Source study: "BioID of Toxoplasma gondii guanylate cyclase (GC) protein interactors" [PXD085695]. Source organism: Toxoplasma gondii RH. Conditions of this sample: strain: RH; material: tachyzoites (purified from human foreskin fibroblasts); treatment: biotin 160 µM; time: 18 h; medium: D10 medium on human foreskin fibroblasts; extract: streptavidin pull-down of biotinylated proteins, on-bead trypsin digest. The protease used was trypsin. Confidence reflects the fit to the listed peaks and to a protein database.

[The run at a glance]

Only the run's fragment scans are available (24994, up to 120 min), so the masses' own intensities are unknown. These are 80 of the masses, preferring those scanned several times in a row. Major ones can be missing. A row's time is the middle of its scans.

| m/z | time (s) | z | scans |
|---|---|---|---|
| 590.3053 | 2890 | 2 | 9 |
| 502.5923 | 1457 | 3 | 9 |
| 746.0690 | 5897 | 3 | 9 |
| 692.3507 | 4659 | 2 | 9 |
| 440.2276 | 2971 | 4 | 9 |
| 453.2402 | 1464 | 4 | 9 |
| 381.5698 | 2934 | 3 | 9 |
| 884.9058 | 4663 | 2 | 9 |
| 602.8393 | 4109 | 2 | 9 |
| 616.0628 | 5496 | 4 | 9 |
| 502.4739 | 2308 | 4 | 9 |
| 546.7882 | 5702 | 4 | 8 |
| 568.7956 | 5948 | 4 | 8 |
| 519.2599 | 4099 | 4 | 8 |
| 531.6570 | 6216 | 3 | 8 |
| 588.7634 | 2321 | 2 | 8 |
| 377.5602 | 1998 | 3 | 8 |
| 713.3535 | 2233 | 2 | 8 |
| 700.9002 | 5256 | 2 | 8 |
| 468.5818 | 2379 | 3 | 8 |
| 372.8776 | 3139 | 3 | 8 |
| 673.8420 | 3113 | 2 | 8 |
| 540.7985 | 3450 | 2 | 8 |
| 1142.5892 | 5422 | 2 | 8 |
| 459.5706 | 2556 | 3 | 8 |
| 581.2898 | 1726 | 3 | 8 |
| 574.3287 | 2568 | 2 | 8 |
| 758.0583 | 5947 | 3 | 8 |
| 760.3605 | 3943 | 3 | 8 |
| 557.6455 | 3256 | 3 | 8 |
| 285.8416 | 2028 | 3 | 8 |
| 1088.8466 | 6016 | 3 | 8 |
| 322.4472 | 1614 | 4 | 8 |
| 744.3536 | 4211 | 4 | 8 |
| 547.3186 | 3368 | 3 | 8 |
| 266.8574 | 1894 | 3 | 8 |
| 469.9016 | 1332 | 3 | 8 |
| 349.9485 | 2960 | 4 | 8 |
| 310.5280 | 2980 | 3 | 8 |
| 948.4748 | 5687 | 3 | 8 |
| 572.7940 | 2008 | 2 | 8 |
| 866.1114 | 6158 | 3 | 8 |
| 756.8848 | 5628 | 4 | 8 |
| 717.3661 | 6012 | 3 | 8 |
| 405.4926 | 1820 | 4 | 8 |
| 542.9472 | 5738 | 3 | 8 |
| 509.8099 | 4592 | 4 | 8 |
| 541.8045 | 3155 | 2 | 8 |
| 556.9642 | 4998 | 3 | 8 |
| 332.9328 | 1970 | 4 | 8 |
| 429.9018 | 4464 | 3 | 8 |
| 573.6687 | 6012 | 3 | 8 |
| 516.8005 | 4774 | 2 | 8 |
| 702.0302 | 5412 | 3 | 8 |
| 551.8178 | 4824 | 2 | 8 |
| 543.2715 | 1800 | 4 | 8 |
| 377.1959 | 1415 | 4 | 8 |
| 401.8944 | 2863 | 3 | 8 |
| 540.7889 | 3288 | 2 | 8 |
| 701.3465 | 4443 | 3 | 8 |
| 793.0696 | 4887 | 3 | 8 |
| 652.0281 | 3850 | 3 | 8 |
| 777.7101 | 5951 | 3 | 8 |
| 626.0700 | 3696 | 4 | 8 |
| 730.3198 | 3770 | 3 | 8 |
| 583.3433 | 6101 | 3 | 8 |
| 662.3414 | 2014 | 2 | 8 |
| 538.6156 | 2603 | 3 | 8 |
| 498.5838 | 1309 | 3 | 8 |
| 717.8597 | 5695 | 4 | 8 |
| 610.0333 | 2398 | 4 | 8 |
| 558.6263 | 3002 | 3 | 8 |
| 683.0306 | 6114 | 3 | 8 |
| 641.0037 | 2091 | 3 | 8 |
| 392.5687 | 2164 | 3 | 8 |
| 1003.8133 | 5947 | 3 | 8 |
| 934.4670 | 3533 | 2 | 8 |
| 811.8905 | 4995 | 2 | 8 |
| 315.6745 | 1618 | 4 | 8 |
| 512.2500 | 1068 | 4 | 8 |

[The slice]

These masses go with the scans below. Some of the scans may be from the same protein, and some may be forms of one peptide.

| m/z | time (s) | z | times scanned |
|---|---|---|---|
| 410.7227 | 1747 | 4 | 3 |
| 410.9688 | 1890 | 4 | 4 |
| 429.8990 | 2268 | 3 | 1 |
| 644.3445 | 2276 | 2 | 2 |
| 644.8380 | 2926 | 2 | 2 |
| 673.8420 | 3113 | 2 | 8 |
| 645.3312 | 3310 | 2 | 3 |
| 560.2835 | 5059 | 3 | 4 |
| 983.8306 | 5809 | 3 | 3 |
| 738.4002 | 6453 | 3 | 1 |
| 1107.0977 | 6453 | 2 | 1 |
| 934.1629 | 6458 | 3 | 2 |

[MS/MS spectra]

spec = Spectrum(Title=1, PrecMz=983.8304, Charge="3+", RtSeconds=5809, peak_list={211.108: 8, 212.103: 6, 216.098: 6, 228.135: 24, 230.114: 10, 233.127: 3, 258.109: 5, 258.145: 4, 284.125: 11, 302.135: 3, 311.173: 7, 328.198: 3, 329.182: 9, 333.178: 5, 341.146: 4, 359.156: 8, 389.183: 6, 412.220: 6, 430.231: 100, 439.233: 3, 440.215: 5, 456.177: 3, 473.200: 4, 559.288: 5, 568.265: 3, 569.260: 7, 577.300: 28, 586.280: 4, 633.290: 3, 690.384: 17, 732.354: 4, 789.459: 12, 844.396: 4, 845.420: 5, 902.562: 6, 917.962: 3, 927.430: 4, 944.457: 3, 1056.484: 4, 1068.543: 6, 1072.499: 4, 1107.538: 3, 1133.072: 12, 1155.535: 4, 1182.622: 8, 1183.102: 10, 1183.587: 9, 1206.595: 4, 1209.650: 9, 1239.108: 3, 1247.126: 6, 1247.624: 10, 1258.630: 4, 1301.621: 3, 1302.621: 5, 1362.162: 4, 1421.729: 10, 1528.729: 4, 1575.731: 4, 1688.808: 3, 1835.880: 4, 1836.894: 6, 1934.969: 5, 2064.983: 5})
Peptide candidates: {"LNTQEVECVVREQPDGSYIVLFPGEK": "secure"}
From: Acetyl-CoA carboxylase ACC1 (TGRH88_000360, A0A7J6KFZ0)
Peaks accounted for: y3 (333.178); y4 (430.231); y5 (577.300); y6 (690.384); y7 (789.459); y11 (1209.650); y13 (1421.729); y16++ (917.962); y19++ (1068.543); y20++ (1133.072); y21++ (1182.622); y22++ (1247.126); b2 (228.135); b3 (329.182); b5 (586.280); b13 (1528.729); y2-H2O (258.145); y4-H2O (412.220); y5-H2O (559.288); y23-NH3++ (1302.621); b2-NH3 (211.108); b3-H2O (311.173); b4-H2O (439.233); b4-NH3 (440.215); b5-H2O (568.265); b5-NH3 (569.260); b19-NH3++ (1072.499); int TQ-H2O (212.103); int NT (216.098); int TQ (230.114); int QE (258.109); int PGE (284.125); int QPD (341.146); int TQE (359.156); int NTQE (473.200); int PDGSYI (633.290); y22++ 13C (1247.624)

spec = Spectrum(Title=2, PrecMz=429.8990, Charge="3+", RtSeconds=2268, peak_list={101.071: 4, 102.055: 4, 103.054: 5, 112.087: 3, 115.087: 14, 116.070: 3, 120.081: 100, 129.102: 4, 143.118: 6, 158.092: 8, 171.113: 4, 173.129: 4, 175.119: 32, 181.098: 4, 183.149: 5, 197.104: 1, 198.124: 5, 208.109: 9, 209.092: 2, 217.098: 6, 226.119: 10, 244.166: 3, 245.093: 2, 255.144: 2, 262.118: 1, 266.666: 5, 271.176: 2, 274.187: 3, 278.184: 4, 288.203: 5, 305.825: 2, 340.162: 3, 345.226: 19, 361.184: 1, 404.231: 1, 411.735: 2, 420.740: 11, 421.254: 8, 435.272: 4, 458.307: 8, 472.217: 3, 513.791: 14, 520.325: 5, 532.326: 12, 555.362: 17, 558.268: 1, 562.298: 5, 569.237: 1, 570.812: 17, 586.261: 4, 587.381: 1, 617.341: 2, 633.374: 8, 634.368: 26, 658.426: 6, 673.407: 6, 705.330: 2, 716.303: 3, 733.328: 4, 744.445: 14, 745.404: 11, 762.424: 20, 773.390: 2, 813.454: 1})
Peptide candidates: {"FNGREEPLGLR": "secure"}
From: Acetyl-CoA carboxylase ACC1 (TGRH88_000360, A0A7J6KFZ0)
Peaks accounted for: y1 (175.119); y2 (288.203); y3 (345.226); y4 (458.307); y5 (555.362); y5++ (278.184); y7 (813.454); y9++ (513.791); y10++ (570.812); b2 (262.118); b6 (733.328); y1-NH3 (158.092); y2-NH3 (271.176); y10-NH3++ (562.298); b2-NH3 (245.093); b6-NH3 (716.303); a6 (705.330); int LG-CO (143.118); int LG (171.113); int GREE (472.217); imm(E) (102.055); imm(R-NH3) (112.087); imm(F) (120.081)

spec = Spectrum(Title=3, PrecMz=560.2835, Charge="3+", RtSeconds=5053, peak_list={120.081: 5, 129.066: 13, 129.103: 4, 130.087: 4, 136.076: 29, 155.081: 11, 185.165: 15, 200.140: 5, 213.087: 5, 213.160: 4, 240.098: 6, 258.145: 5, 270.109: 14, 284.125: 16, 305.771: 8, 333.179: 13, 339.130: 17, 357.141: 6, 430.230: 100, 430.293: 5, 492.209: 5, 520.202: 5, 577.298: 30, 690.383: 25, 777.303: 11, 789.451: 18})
Against scan 1, the neutral mass is about 1270.64 Da lighter. The peaks in common include that scan's y3, y4, y5, y6 and y7.
Peptide candidates: {"EQPDGSYIVLFPGEK": "probable"}
From: Acetyl-CoA carboxylase ACC1 (TGRH88_000360, A0A7J6KFZ0)
Peaks accounted for: y3 (333.179); y4 (430.230); y5 (577.298); y6 (690.383); y7 (789.451); b7 (777.303); y1-H2O (129.103); y1-NH3 (130.087); y2-H2O (258.145); b2-H2O (240.098); int PG (155.081); int IV-CO (185.165); int PD (213.087); int IV (213.160); int PDG (270.109); int PGE (284.125); int PDGS (357.141); int PDGSY (520.202); imm(F) (120.081); imm(Y) (136.076)

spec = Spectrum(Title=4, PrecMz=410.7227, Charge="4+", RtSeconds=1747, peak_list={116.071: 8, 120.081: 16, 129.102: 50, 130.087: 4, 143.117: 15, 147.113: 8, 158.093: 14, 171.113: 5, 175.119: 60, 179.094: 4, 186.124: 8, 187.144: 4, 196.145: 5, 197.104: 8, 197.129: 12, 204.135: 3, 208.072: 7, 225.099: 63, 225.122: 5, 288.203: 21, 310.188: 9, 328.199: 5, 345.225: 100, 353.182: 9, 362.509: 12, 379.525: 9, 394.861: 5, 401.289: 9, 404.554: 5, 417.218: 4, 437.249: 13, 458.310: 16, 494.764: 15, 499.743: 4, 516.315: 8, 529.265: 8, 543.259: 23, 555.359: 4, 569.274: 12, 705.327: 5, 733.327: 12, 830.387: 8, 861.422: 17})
Compared with scan 2, this peptide measures about 352.19 Da heavier. The peaks in common include that scan's y1, y2, y3, y4 and y5.
Peptide candidates: {"SHKFNGREEPLGLR": "probable"}
From: Acetyl-CoA carboxylase ACC1 (TGRH88_000360, A0A7J6KFZ0)
Peaks accounted for: y1 (175.119); y2 (288.203); y3 (345.225); y4 (458.310); y5 (555.359); b2 (225.099); b9++ (543.259); b9+++ (362.509); b10+++ (394.861); y1-NH3 (158.093); y3-NH3 (328.199); a2 (197.104); int LG-CO (143.117); int LG (171.113); imm(F) (120.081)

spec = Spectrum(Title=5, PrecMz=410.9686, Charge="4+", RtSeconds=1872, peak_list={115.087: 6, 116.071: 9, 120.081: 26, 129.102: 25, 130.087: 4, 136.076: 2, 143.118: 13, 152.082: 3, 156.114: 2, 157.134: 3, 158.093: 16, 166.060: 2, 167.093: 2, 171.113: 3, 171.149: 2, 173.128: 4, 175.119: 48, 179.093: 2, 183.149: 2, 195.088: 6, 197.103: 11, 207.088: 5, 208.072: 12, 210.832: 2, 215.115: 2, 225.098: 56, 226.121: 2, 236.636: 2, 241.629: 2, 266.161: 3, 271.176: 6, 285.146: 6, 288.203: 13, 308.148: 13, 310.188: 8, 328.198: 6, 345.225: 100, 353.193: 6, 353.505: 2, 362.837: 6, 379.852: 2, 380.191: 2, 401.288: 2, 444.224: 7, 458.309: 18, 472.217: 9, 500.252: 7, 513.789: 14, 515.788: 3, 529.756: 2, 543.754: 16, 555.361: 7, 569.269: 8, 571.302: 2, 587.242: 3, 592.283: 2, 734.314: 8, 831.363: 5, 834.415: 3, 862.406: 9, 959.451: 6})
Against scan 4, this peptide measures about 0.98 Da heavier. The peaks in common include scan 4's b2, y1, y2, y3, y4 and y5. Moved by the same mass, divided by the ion's charge: that scan's b9++ to 543.754, b9+++ to 362.837.
Peptide candidates: {"SHKFN[Deamidated]GREEPLGLR": "secure"}
From: Acetyl-CoA carboxylase ACC1 (TGRH88_000360, A0A7J6KFZ0)
Peaks accounted for: y1 (175.119); y2 (288.203); y3 (345.225); y4 (458.309); y5 (555.361); y9++ (513.789); y10++ (571.302); b2 (225.098); b3 (353.193); b5++ (308.148); b9++ (543.754); b9+++ (362.837); b10++ (592.283); y1-NH3 (158.093); y2-NH3 (271.176); y3-NH3 (328.198); b2-H2O (207.088); b4-H2O++ (241.629); a2 (197.103); int LG-CO (143.118); int LG (171.113); int HK (266.161); int GREE (472.217); imm(F) (120.081)

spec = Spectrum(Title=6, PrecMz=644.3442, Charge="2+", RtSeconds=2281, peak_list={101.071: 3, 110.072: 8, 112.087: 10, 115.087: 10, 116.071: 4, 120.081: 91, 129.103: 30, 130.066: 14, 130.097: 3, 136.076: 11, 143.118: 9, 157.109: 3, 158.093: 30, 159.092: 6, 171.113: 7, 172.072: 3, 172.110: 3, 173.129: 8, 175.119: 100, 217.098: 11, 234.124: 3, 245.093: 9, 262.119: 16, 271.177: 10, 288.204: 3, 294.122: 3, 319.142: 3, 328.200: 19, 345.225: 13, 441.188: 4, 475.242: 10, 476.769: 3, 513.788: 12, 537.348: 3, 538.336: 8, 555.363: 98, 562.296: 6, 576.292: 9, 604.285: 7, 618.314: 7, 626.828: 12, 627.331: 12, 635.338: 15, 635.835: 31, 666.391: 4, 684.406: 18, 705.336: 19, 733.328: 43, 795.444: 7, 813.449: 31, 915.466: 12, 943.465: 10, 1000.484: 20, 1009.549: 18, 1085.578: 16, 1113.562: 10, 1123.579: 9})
The same neutral mass as scan 2, at another charge and at about the same time. The peaks in common include scan 2's b2, b6, y1, y2, y3, y5, y7 and y9++.
Peptide candidates: {"FNGREEPLGLR": "secure"}
From: Acetyl-CoA carboxylase ACC1 (TGRH88_000360, A0A7J6KFZ0)
Peaks accounted for: y1 (175.119); y2 (288.204); y3 (345.225); y5 (555.363); y6 (684.406); y7 (813.449); y9++ (513.788); b2 (262.119); b3 (319.142); b4 (475.242); b5 (604.285); b6 (733.328); b8 (943.465); b9 (1000.484); b10 (1113.562); y1-H2O (157.109); y1-NH3 (158.093); y2-NH3 (271.177); y3-NH3 (328.200); y5-NH3 (538.336); y6-H2O (666.391); y7-H2O (795.444); y8-NH3++ (476.769); y9-NH3 (1009.549); y10-NH3 (1123.579); y10-NH3++ (562.296); b2-NH3 (245.093); a2 (234.124); a5 (576.292); a6 (705.336); a8 (915.466); a10 (1085.578); precursor-H2O++ (635.338); precursor-NH3++ (635.835); int LG-CO (143.118); int LG (171.113); int NG (172.072); imm(R-NH3) (112.087); imm(F) (120.081)

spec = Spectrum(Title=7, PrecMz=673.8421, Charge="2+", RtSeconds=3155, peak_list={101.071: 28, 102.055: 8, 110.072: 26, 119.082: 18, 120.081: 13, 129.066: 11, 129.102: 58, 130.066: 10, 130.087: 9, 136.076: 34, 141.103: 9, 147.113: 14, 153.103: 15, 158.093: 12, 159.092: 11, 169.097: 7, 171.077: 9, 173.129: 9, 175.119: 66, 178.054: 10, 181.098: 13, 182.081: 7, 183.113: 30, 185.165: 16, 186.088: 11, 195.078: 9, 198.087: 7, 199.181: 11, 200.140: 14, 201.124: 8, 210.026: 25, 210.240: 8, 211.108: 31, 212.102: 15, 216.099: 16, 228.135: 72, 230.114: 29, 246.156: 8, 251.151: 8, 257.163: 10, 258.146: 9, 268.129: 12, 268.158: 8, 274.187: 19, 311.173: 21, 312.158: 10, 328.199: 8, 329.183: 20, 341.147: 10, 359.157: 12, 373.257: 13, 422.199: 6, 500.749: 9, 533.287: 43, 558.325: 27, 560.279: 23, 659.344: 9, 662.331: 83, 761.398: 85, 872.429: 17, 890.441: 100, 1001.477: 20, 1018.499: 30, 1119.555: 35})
Peptide candidates: {"LNTQEVEC[Carbamidomethyl]VVR": "secure"}
From: Acetyl-CoA carboxylase ACC1 (TGRH88_000360, A0A7J6KFZ0)
Peaks accounted for: y1 (175.119); y2 (274.187); y3 (373.257); y4 (533.287); y5 (662.331); y6 (761.398); y7 (890.441); y8 (1018.499); y9 (1119.555); y9++ (560.279); b2 (228.135); b3 (329.183); y1-NH3 (158.093); y2-NH3 (257.163); y7-H2O (872.429); y8-NH3 (1001.477); y8-H2O++ (500.749); b2-NH3 (211.108); b3-H2O (311.173); b3-NH3 (312.158); a2 (200.140); int NT-H2O (198.087); int TQ-H2O (212.102); int NT (216.099); int TQ (230.114); int TQE-H2O (341.147); int TQE (359.157); imm(Q) (101.071); imm(E) (102.055)

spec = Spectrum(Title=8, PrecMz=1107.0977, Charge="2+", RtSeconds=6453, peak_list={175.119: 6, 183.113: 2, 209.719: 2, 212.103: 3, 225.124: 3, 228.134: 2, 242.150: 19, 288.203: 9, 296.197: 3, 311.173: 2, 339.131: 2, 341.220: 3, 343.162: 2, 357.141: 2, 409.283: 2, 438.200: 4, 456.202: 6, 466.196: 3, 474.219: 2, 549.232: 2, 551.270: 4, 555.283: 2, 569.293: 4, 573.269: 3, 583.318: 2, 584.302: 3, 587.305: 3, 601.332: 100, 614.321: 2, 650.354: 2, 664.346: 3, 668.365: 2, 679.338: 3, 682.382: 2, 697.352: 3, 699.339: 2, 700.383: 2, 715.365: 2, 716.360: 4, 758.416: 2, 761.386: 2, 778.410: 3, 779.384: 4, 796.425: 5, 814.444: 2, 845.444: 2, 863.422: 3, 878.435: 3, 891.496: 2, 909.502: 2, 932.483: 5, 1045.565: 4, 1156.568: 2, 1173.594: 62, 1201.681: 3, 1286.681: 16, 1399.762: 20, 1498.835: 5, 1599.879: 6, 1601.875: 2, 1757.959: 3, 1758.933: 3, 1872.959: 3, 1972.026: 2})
Peptide candidates: {"LQVDGTTVLLPNVFDPSELR": "secure"}
From: Acetyl-CoA carboxylase ACC1 (TGRH88_000360, A0A7J6KFZ0)
Peaks accounted for: y1 (175.119); y2 (288.203); y5 (601.332); y6 (716.360); y7 (863.422); y10 (1173.594); y10++ (587.305); y11 (1286.681); y12 (1399.762); y12++ (700.383); y13 (1498.835); y14 (1599.879); y16 (1757.959); y17 (1872.959); y18 (1972.026); b2 (242.150); b3 (341.220); b6 (614.321); b7 (715.365); b8 (814.444); y5-H2O (583.318); y5-NH3 (584.302); y6-NH3 (699.339); y10-NH3 (1156.568); b2-NH3 (225.124); b7-H2O (697.352); b8-H2O (796.425); b9-H2O (909.502); int PN (212.103); int QV (228.134); int PNV (311.173); int QVD (343.162); int PNVFD (573.269)

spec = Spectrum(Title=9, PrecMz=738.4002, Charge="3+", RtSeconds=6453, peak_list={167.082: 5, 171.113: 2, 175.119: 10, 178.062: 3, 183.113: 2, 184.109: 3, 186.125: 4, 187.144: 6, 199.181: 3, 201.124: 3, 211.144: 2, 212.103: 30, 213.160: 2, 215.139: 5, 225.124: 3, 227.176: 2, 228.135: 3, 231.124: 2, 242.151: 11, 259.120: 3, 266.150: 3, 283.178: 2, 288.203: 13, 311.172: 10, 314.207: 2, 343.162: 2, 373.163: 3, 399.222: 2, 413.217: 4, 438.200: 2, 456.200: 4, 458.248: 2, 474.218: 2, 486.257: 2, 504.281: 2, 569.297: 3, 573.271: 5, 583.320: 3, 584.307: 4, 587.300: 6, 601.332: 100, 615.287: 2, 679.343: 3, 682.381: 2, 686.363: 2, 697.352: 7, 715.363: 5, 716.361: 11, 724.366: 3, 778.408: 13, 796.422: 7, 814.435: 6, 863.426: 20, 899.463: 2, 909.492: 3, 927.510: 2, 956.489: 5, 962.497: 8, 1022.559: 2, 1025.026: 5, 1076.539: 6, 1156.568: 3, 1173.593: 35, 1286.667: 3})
Same neutral mass as scan 8, in a different charge state and at about the same time. The peaks in common include scan 8's y1, y2, y5, y6, y7, y10, y10++ and y11.
Peptide candidates: {"LQVDGTTVLLPNVFDPSELR": "secure"}
From: Acetyl-CoA carboxylase ACC1 (TGRH88_000360, A0A7J6KFZ0)
Peaks accounted for: y1 (175.119); y2 (288.203); y4 (504.281); y5 (601.332); y6 (716.361); y7 (863.426); y8 (962.497); y9 (1076.539); y10 (1173.593); y10++ (587.300); y11 (1286.667); b2 (242.151); b7 (715.363); b8 (814.435); b9 (927.510); y5-H2O (583.320); y5-NH3 (584.307); y10-NH3 (1156.568); b2-NH3 (225.124); b7-H2O (697.352); b8-H2O (796.422); int TV-H2O (183.113); int PN-CO (184.109); int LL-CO (199.181); int TV (201.124); int LP (211.144); int PN (212.103); int VL (213.160); int LL (227.176); int QV (228.135); int PNV (311.172); int TVL (314.207); int QVD (343.162); int PNVFD (573.271)

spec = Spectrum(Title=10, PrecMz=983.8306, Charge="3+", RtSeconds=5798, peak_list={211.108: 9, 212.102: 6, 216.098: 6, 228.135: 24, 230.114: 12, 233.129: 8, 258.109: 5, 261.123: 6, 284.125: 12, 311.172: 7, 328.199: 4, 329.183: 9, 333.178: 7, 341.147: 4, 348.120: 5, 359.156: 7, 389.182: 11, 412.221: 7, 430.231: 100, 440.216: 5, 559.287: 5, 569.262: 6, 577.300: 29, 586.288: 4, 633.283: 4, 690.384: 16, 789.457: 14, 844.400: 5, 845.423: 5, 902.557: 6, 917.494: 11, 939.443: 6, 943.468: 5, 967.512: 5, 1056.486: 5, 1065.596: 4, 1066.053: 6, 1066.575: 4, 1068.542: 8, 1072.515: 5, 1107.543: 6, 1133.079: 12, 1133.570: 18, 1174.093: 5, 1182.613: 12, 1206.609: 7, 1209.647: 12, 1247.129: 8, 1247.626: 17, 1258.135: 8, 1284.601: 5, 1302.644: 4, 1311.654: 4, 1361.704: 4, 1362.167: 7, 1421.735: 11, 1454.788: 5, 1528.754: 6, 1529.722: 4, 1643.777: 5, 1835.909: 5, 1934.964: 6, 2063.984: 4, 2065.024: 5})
The same precursor as scan 1 and at about the same time. Recurring here: that scan's y6, y7, y11, y13, y19++, y20++, y21++ and y22++.
Peptide candidates: {"LNTQEVECVVREQPDGSYIVLFPGEK": "secure"}
From: Acetyl-CoA carboxylase ACC1 (TGRH88_000360, A0A7J6KFZ0)
Peaks accounted for: y3 (333.178); y4 (430.231); y5 (577.300); y6 (690.384); y7 (789.457); y9 (1065.596); y11 (1209.647); y13 (1421.735); y17++ (967.512); y19++ (1068.542); y20++ (1133.079); y21++ (1182.613); y22++ (1247.129); b2 (228.135); b3 (329.183); b5 (586.288); b13 (1528.754); y4-H2O (412.221); y5-H2O (559.287); y21-NH3++ (1174.093); y23-NH3++ (1302.644); b2-NH3 (211.108); b3-H2O (311.172); b4-NH3 (440.216); b5-NH3 (569.262); b19-NH3++ (1072.515); int TQ-H2O (212.102); int NT (216.098); int TQ (230.114); int QE (258.109); int PGE (284.125); int QPD (341.147); int TQE (359.156); y22++ 13C (1247.626)

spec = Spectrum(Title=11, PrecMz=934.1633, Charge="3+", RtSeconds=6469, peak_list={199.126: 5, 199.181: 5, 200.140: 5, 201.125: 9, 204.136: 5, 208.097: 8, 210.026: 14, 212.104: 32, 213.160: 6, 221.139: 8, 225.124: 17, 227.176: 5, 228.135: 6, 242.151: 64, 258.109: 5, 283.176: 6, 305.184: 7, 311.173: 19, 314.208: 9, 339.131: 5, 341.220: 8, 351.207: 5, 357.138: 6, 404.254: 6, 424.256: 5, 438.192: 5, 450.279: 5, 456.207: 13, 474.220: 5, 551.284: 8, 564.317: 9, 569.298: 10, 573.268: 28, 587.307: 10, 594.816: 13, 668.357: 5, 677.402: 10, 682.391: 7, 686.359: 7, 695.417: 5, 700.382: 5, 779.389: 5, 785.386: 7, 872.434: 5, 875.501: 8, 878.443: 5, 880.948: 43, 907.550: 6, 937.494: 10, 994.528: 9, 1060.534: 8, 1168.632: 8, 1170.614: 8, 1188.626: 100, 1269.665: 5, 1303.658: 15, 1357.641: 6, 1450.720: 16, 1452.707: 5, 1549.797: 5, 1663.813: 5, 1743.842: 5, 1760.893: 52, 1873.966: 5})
Against scan 8, this peptide measures about 587.29 Da heavier. The peaks in common include that scan's b2 and b3. Shifted by that mass: scan 8's y2 to 875.501 (y8 here), y5 to 1188.626 (y11 here), y6 to 1303.658 (y12 here), y7 to 1450.720 (y13 here), y10 to 1760.893 (y16 here).
Peptide candidates: {"LQVDGTTVLLPNVFDPSELRSDVTGK": "secure"}
From: Acetyl-CoA carboxylase ACC1 (TGRH88_000360, A0A7J6KFZ0)
Peaks accounted for: y2 (204.136); y3 (305.184); y4 (404.254); y8 (875.501); y11 (1188.626); y11++ (594.816); y12 (1303.658); y13 (1450.720); y14 (1549.797); y16 (1760.893); y16++ (880.948); y17 (1873.966); y17++ (937.494); b2 (242.151); b3 (341.220); y11-H2O (1170.614); y16-NH3 (1743.842); y16-NH3++ (872.434); b2-NH3 (225.124); int LL-CO (199.181); int QV-CO (200.140); int TV (201.125); int PN (212.104); int VL (213.160); int LL (227.176); int QV (228.135); int PNV (311.173); int TVL (314.208); int LPNV (424.256); int PNVFD (573.268)

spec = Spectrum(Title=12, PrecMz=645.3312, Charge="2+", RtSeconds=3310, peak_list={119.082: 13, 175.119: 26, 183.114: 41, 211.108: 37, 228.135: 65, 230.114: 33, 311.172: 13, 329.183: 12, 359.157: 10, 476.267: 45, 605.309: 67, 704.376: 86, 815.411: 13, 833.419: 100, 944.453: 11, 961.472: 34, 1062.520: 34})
Relative to scan 7, this peptide measures about 57.02 Da lighter. Shared peaks include that scan's b2, b3 and y1. Moved by the same mass: scan 7's y4 to 476.267, y5 to 605.309, y6 to 704.376, y7 to 833.419, y8 to 961.472.
Peptide candidates: {"LNTQEVECVVR": "secure"}
From: Acetyl-CoA carboxylase ACC1 (TGRH88_000360, A0A7J6KFZ0)
Peaks accounted for: y1 (175.119); y4 (476.267); y5 (605.309); y6 (704.376); y7 (833.419); y8 (961.472); y9 (1062.520); b2 (228.135); b3 (329.183); y7-H2O (815.411); y8-NH3 (944.453); b2-NH3 (211.108); b3-H2O (311.172); int TQ (230.114); int TQE (359.157)

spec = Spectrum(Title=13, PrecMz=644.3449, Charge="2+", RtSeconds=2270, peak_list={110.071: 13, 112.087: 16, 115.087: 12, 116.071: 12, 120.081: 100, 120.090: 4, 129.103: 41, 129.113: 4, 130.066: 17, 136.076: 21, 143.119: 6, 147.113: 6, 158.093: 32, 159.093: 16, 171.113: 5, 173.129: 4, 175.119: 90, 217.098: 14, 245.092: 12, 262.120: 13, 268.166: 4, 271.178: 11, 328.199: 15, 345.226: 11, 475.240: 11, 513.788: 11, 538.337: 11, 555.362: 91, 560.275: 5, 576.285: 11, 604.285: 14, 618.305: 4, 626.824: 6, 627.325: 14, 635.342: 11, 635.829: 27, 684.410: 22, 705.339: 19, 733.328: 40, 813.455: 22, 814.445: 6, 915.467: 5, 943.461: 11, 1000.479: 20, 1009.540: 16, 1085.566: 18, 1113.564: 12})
Same neutral mass as scan 2, in a different charge state and at about the same time. Recurring here: that scan's b2, b6, y1, y3, y5, y7 and y9++.
Peptide candidates: {"FNGREEPLGLR": "secure"}
From: Acetyl-CoA carboxylase ACC1 (TGRH88_000360, A0A7J6KFZ0)
Peaks accounted for: y1 (175.119); y3 (345.226); y5 (555.362); y6 (684.410); y7 (813.455); y9++ (513.788); b2 (262.120); b4 (475.240); b5 (604.285); b6 (733.328); b8 (943.461); b9 (1000.479); b10 (1113.564); y1-NH3 (158.093); y2-NH3 (271.178); y3-NH3 (328.199); y5-NH3 (538.337); y9-NH3 (1009.540); b2-NH3 (245.092); a8 (915.467); precursor-H2O++ (635.342); precursor-NH3++ (635.829); int LG-CO (143.119); int LG (171.113); int PLG (268.166); imm(R-NH3) (112.087); imm(F) (120.081); imm(R) (129.113)

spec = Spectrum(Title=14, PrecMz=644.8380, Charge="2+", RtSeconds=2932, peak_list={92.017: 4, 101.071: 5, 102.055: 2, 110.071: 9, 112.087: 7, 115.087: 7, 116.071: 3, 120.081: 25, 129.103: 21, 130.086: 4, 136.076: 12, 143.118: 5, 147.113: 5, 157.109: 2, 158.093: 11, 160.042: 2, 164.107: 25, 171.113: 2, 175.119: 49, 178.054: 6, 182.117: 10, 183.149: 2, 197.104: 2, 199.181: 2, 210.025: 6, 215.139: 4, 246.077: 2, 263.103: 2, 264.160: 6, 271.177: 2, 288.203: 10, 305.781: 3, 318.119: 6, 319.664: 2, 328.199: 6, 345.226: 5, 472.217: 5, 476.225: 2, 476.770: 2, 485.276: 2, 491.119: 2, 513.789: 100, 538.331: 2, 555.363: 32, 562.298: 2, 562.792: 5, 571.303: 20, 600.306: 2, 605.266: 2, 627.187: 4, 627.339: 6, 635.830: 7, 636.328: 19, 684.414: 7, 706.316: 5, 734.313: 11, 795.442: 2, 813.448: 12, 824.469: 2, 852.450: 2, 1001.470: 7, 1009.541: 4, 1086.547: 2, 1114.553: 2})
Compared with scan 13, this peptide measures about 0.99 Da heavier. The peaks in common include that scan's y1, y3, y5, y7 and y9++. Moved by the same mass: scan 13's b2 to 263.103, b4 to 476.225, b5 to 605.266, b6 to 734.313, b9 to 1001.470.
Peptide candidates: {"FN[Deamidated]GREEPLGLR": "secure"}
From: Acetyl-CoA carboxylase ACC1 (TGRH88_000360, A0A7J6KFZ0)
Peaks accounted for: y1 (175.119); y2 (288.203); y3 (345.226); y5 (555.363); y7 (813.448); y8++ (485.276); y9++ (513.789); y10++ (571.303); b2 (263.103); b4 (476.225); b5 (605.266); b6 (734.313); b9 (1001.470); b10 (1114.553); y1-H2O (157.109); y1-NH3 (158.093); y2-NH3 (271.177); y3-NH3 (328.199); y5-NH3 (538.331); y7-H2O (795.442); y8-NH3++ (476.770); y9-NH3 (1009.541); y10-H2O++ (562.298); y10-NH3++ (562.792); b2-NH3 (246.077); a6 (706.316); precursor-H2O++ (635.830); precursor-NH3++ (636.328); int LG-CO (143.118); int LG (171.113); int GREE (472.217); imm(E) (102.055); imm(R-NH3) (112.087); imm(F) (120.081)

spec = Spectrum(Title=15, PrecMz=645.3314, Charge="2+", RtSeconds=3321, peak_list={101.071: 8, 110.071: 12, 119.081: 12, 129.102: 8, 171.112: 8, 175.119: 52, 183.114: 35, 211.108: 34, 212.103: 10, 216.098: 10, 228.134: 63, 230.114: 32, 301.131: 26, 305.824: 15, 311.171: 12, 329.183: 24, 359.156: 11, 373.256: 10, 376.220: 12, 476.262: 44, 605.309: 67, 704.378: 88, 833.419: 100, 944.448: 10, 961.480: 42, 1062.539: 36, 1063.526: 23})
The same precursor as scan 12 and at about the same time. The peaks in common include that scan's b2, b3, y1, y4, y5, y6, y7 and y8.
Peptide candidates: {"LNTQEVECVVR": "secure"}
From: Acetyl-CoA carboxylase ACC1 (TGRH88_000360, A0A7J6KFZ0)
Peaks accounted for: y1 (175.119); y3 (373.256); y4 (476.262); y5 (605.309); y6 (704.378); y7 (833.419); y8 (961.480); b2 (228.134); b3 (329.183); y8-NH3 (944.448); b2-NH3 (211.108); b3-H2O (311.171); int TQ-H2O (212.103); int NT (216.098); int TQ (230.114); int TQE (359.156); imm(Q) (101.071)

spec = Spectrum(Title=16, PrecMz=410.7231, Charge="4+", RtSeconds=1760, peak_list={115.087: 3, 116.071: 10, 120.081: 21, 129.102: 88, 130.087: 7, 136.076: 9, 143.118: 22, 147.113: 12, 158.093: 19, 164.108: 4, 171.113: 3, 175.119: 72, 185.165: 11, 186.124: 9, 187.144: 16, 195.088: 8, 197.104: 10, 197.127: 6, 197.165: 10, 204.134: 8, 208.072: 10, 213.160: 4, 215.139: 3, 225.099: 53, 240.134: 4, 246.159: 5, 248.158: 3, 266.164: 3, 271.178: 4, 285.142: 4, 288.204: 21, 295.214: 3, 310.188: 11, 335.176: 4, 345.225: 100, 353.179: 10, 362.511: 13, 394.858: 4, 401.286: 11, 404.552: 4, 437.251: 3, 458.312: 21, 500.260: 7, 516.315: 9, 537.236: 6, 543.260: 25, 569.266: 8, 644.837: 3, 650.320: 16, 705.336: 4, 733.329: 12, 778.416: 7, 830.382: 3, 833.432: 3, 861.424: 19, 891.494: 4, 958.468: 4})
Same precursor as scan 4 and at about the same time. The peaks in common include scan 4's b2, b9++, b9+++, b10+++, y1, y2, y3 and y4.
Peptide candidates: {"SHKFNGREEPLGLR": "secure"}
From: Acetyl-CoA carboxylase ACC1 (TGRH88_000360, A0A7J6KFZ0)
Peaks accounted for: y1 (175.119); y2 (288.204); y3 (345.225); y4 (458.312); b2 (225.099); b4 (500.260); b9++ (543.260); b9+++ (362.511); b10+++ (394.858); y1-NH3 (158.093); y2-NH3 (271.178); a2 (197.104); int LG-CO (143.118); int LG (171.113); imm(F) (120.081)

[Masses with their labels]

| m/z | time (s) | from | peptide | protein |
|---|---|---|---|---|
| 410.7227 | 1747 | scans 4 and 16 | SHKFNGREEPLGLR | Acetyl-CoA carboxylase ACC1 (A0A7J6KFZ0) |
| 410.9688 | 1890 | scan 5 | SHKFN[Deamidated]GREEPLGLR | Acetyl-CoA carboxylase ACC1 (A0A7J6KFZ0) |
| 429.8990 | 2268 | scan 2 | FNGREEPLGLR | Acetyl-CoA carboxylase ACC1 (A0A7J6KFZ0) |
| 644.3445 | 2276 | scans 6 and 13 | FNGREEPLGLR | Acetyl-CoA carboxylase ACC1 (A0A7J6KFZ0) |
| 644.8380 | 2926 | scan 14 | FN[Deamidated]GREEPLGLR | Acetyl-CoA carboxylase ACC1 (A0A7J6KFZ0) |
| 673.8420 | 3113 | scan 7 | LNTQEVEC[Carbamidomethyl]VVR | Acetyl-CoA carboxylase ACC1 (A0A7J6KFZ0) |
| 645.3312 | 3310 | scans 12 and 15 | LNTQEVECVVR | Acetyl-CoA carboxylase ACC1 (A0A7J6KFZ0) |
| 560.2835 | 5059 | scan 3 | EQPDGSYIVLFPGEK | Acetyl-CoA carboxylase ACC1 (A0A7J6KFZ0) |
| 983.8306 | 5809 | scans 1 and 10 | LNTQEVECVVREQPDGSYIVLFPGEK | Acetyl-CoA carboxylase ACC1 (A0A7J6KFZ0) |
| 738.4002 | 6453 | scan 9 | LQVDGTTVLLPNVFDPSELR | Acetyl-CoA carboxylase ACC1 (A0A7J6KFZ0) |
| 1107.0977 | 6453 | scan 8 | LQVDGTTVLLPNVFDPSELR | Acetyl-CoA carboxylase ACC1 (A0A7J6KFZ0) |
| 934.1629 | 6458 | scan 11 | LQVDGTTVLLPNVFDPSELRSDVTGK | Acetyl-CoA carboxylase ACC1 (A0A7J6KFZ0) |

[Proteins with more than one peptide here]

- Scans 1, 2, 3, 4, 5, 6, 7, 8, 9, 10, 11, 12, 13, 14, 15 and 16: 7 peptides of Acetyl-CoA carboxylase ACC1 (TGRH88_000360, A0A7J6KFZ0). These scans cover residues 903-968 of its 2600 residues.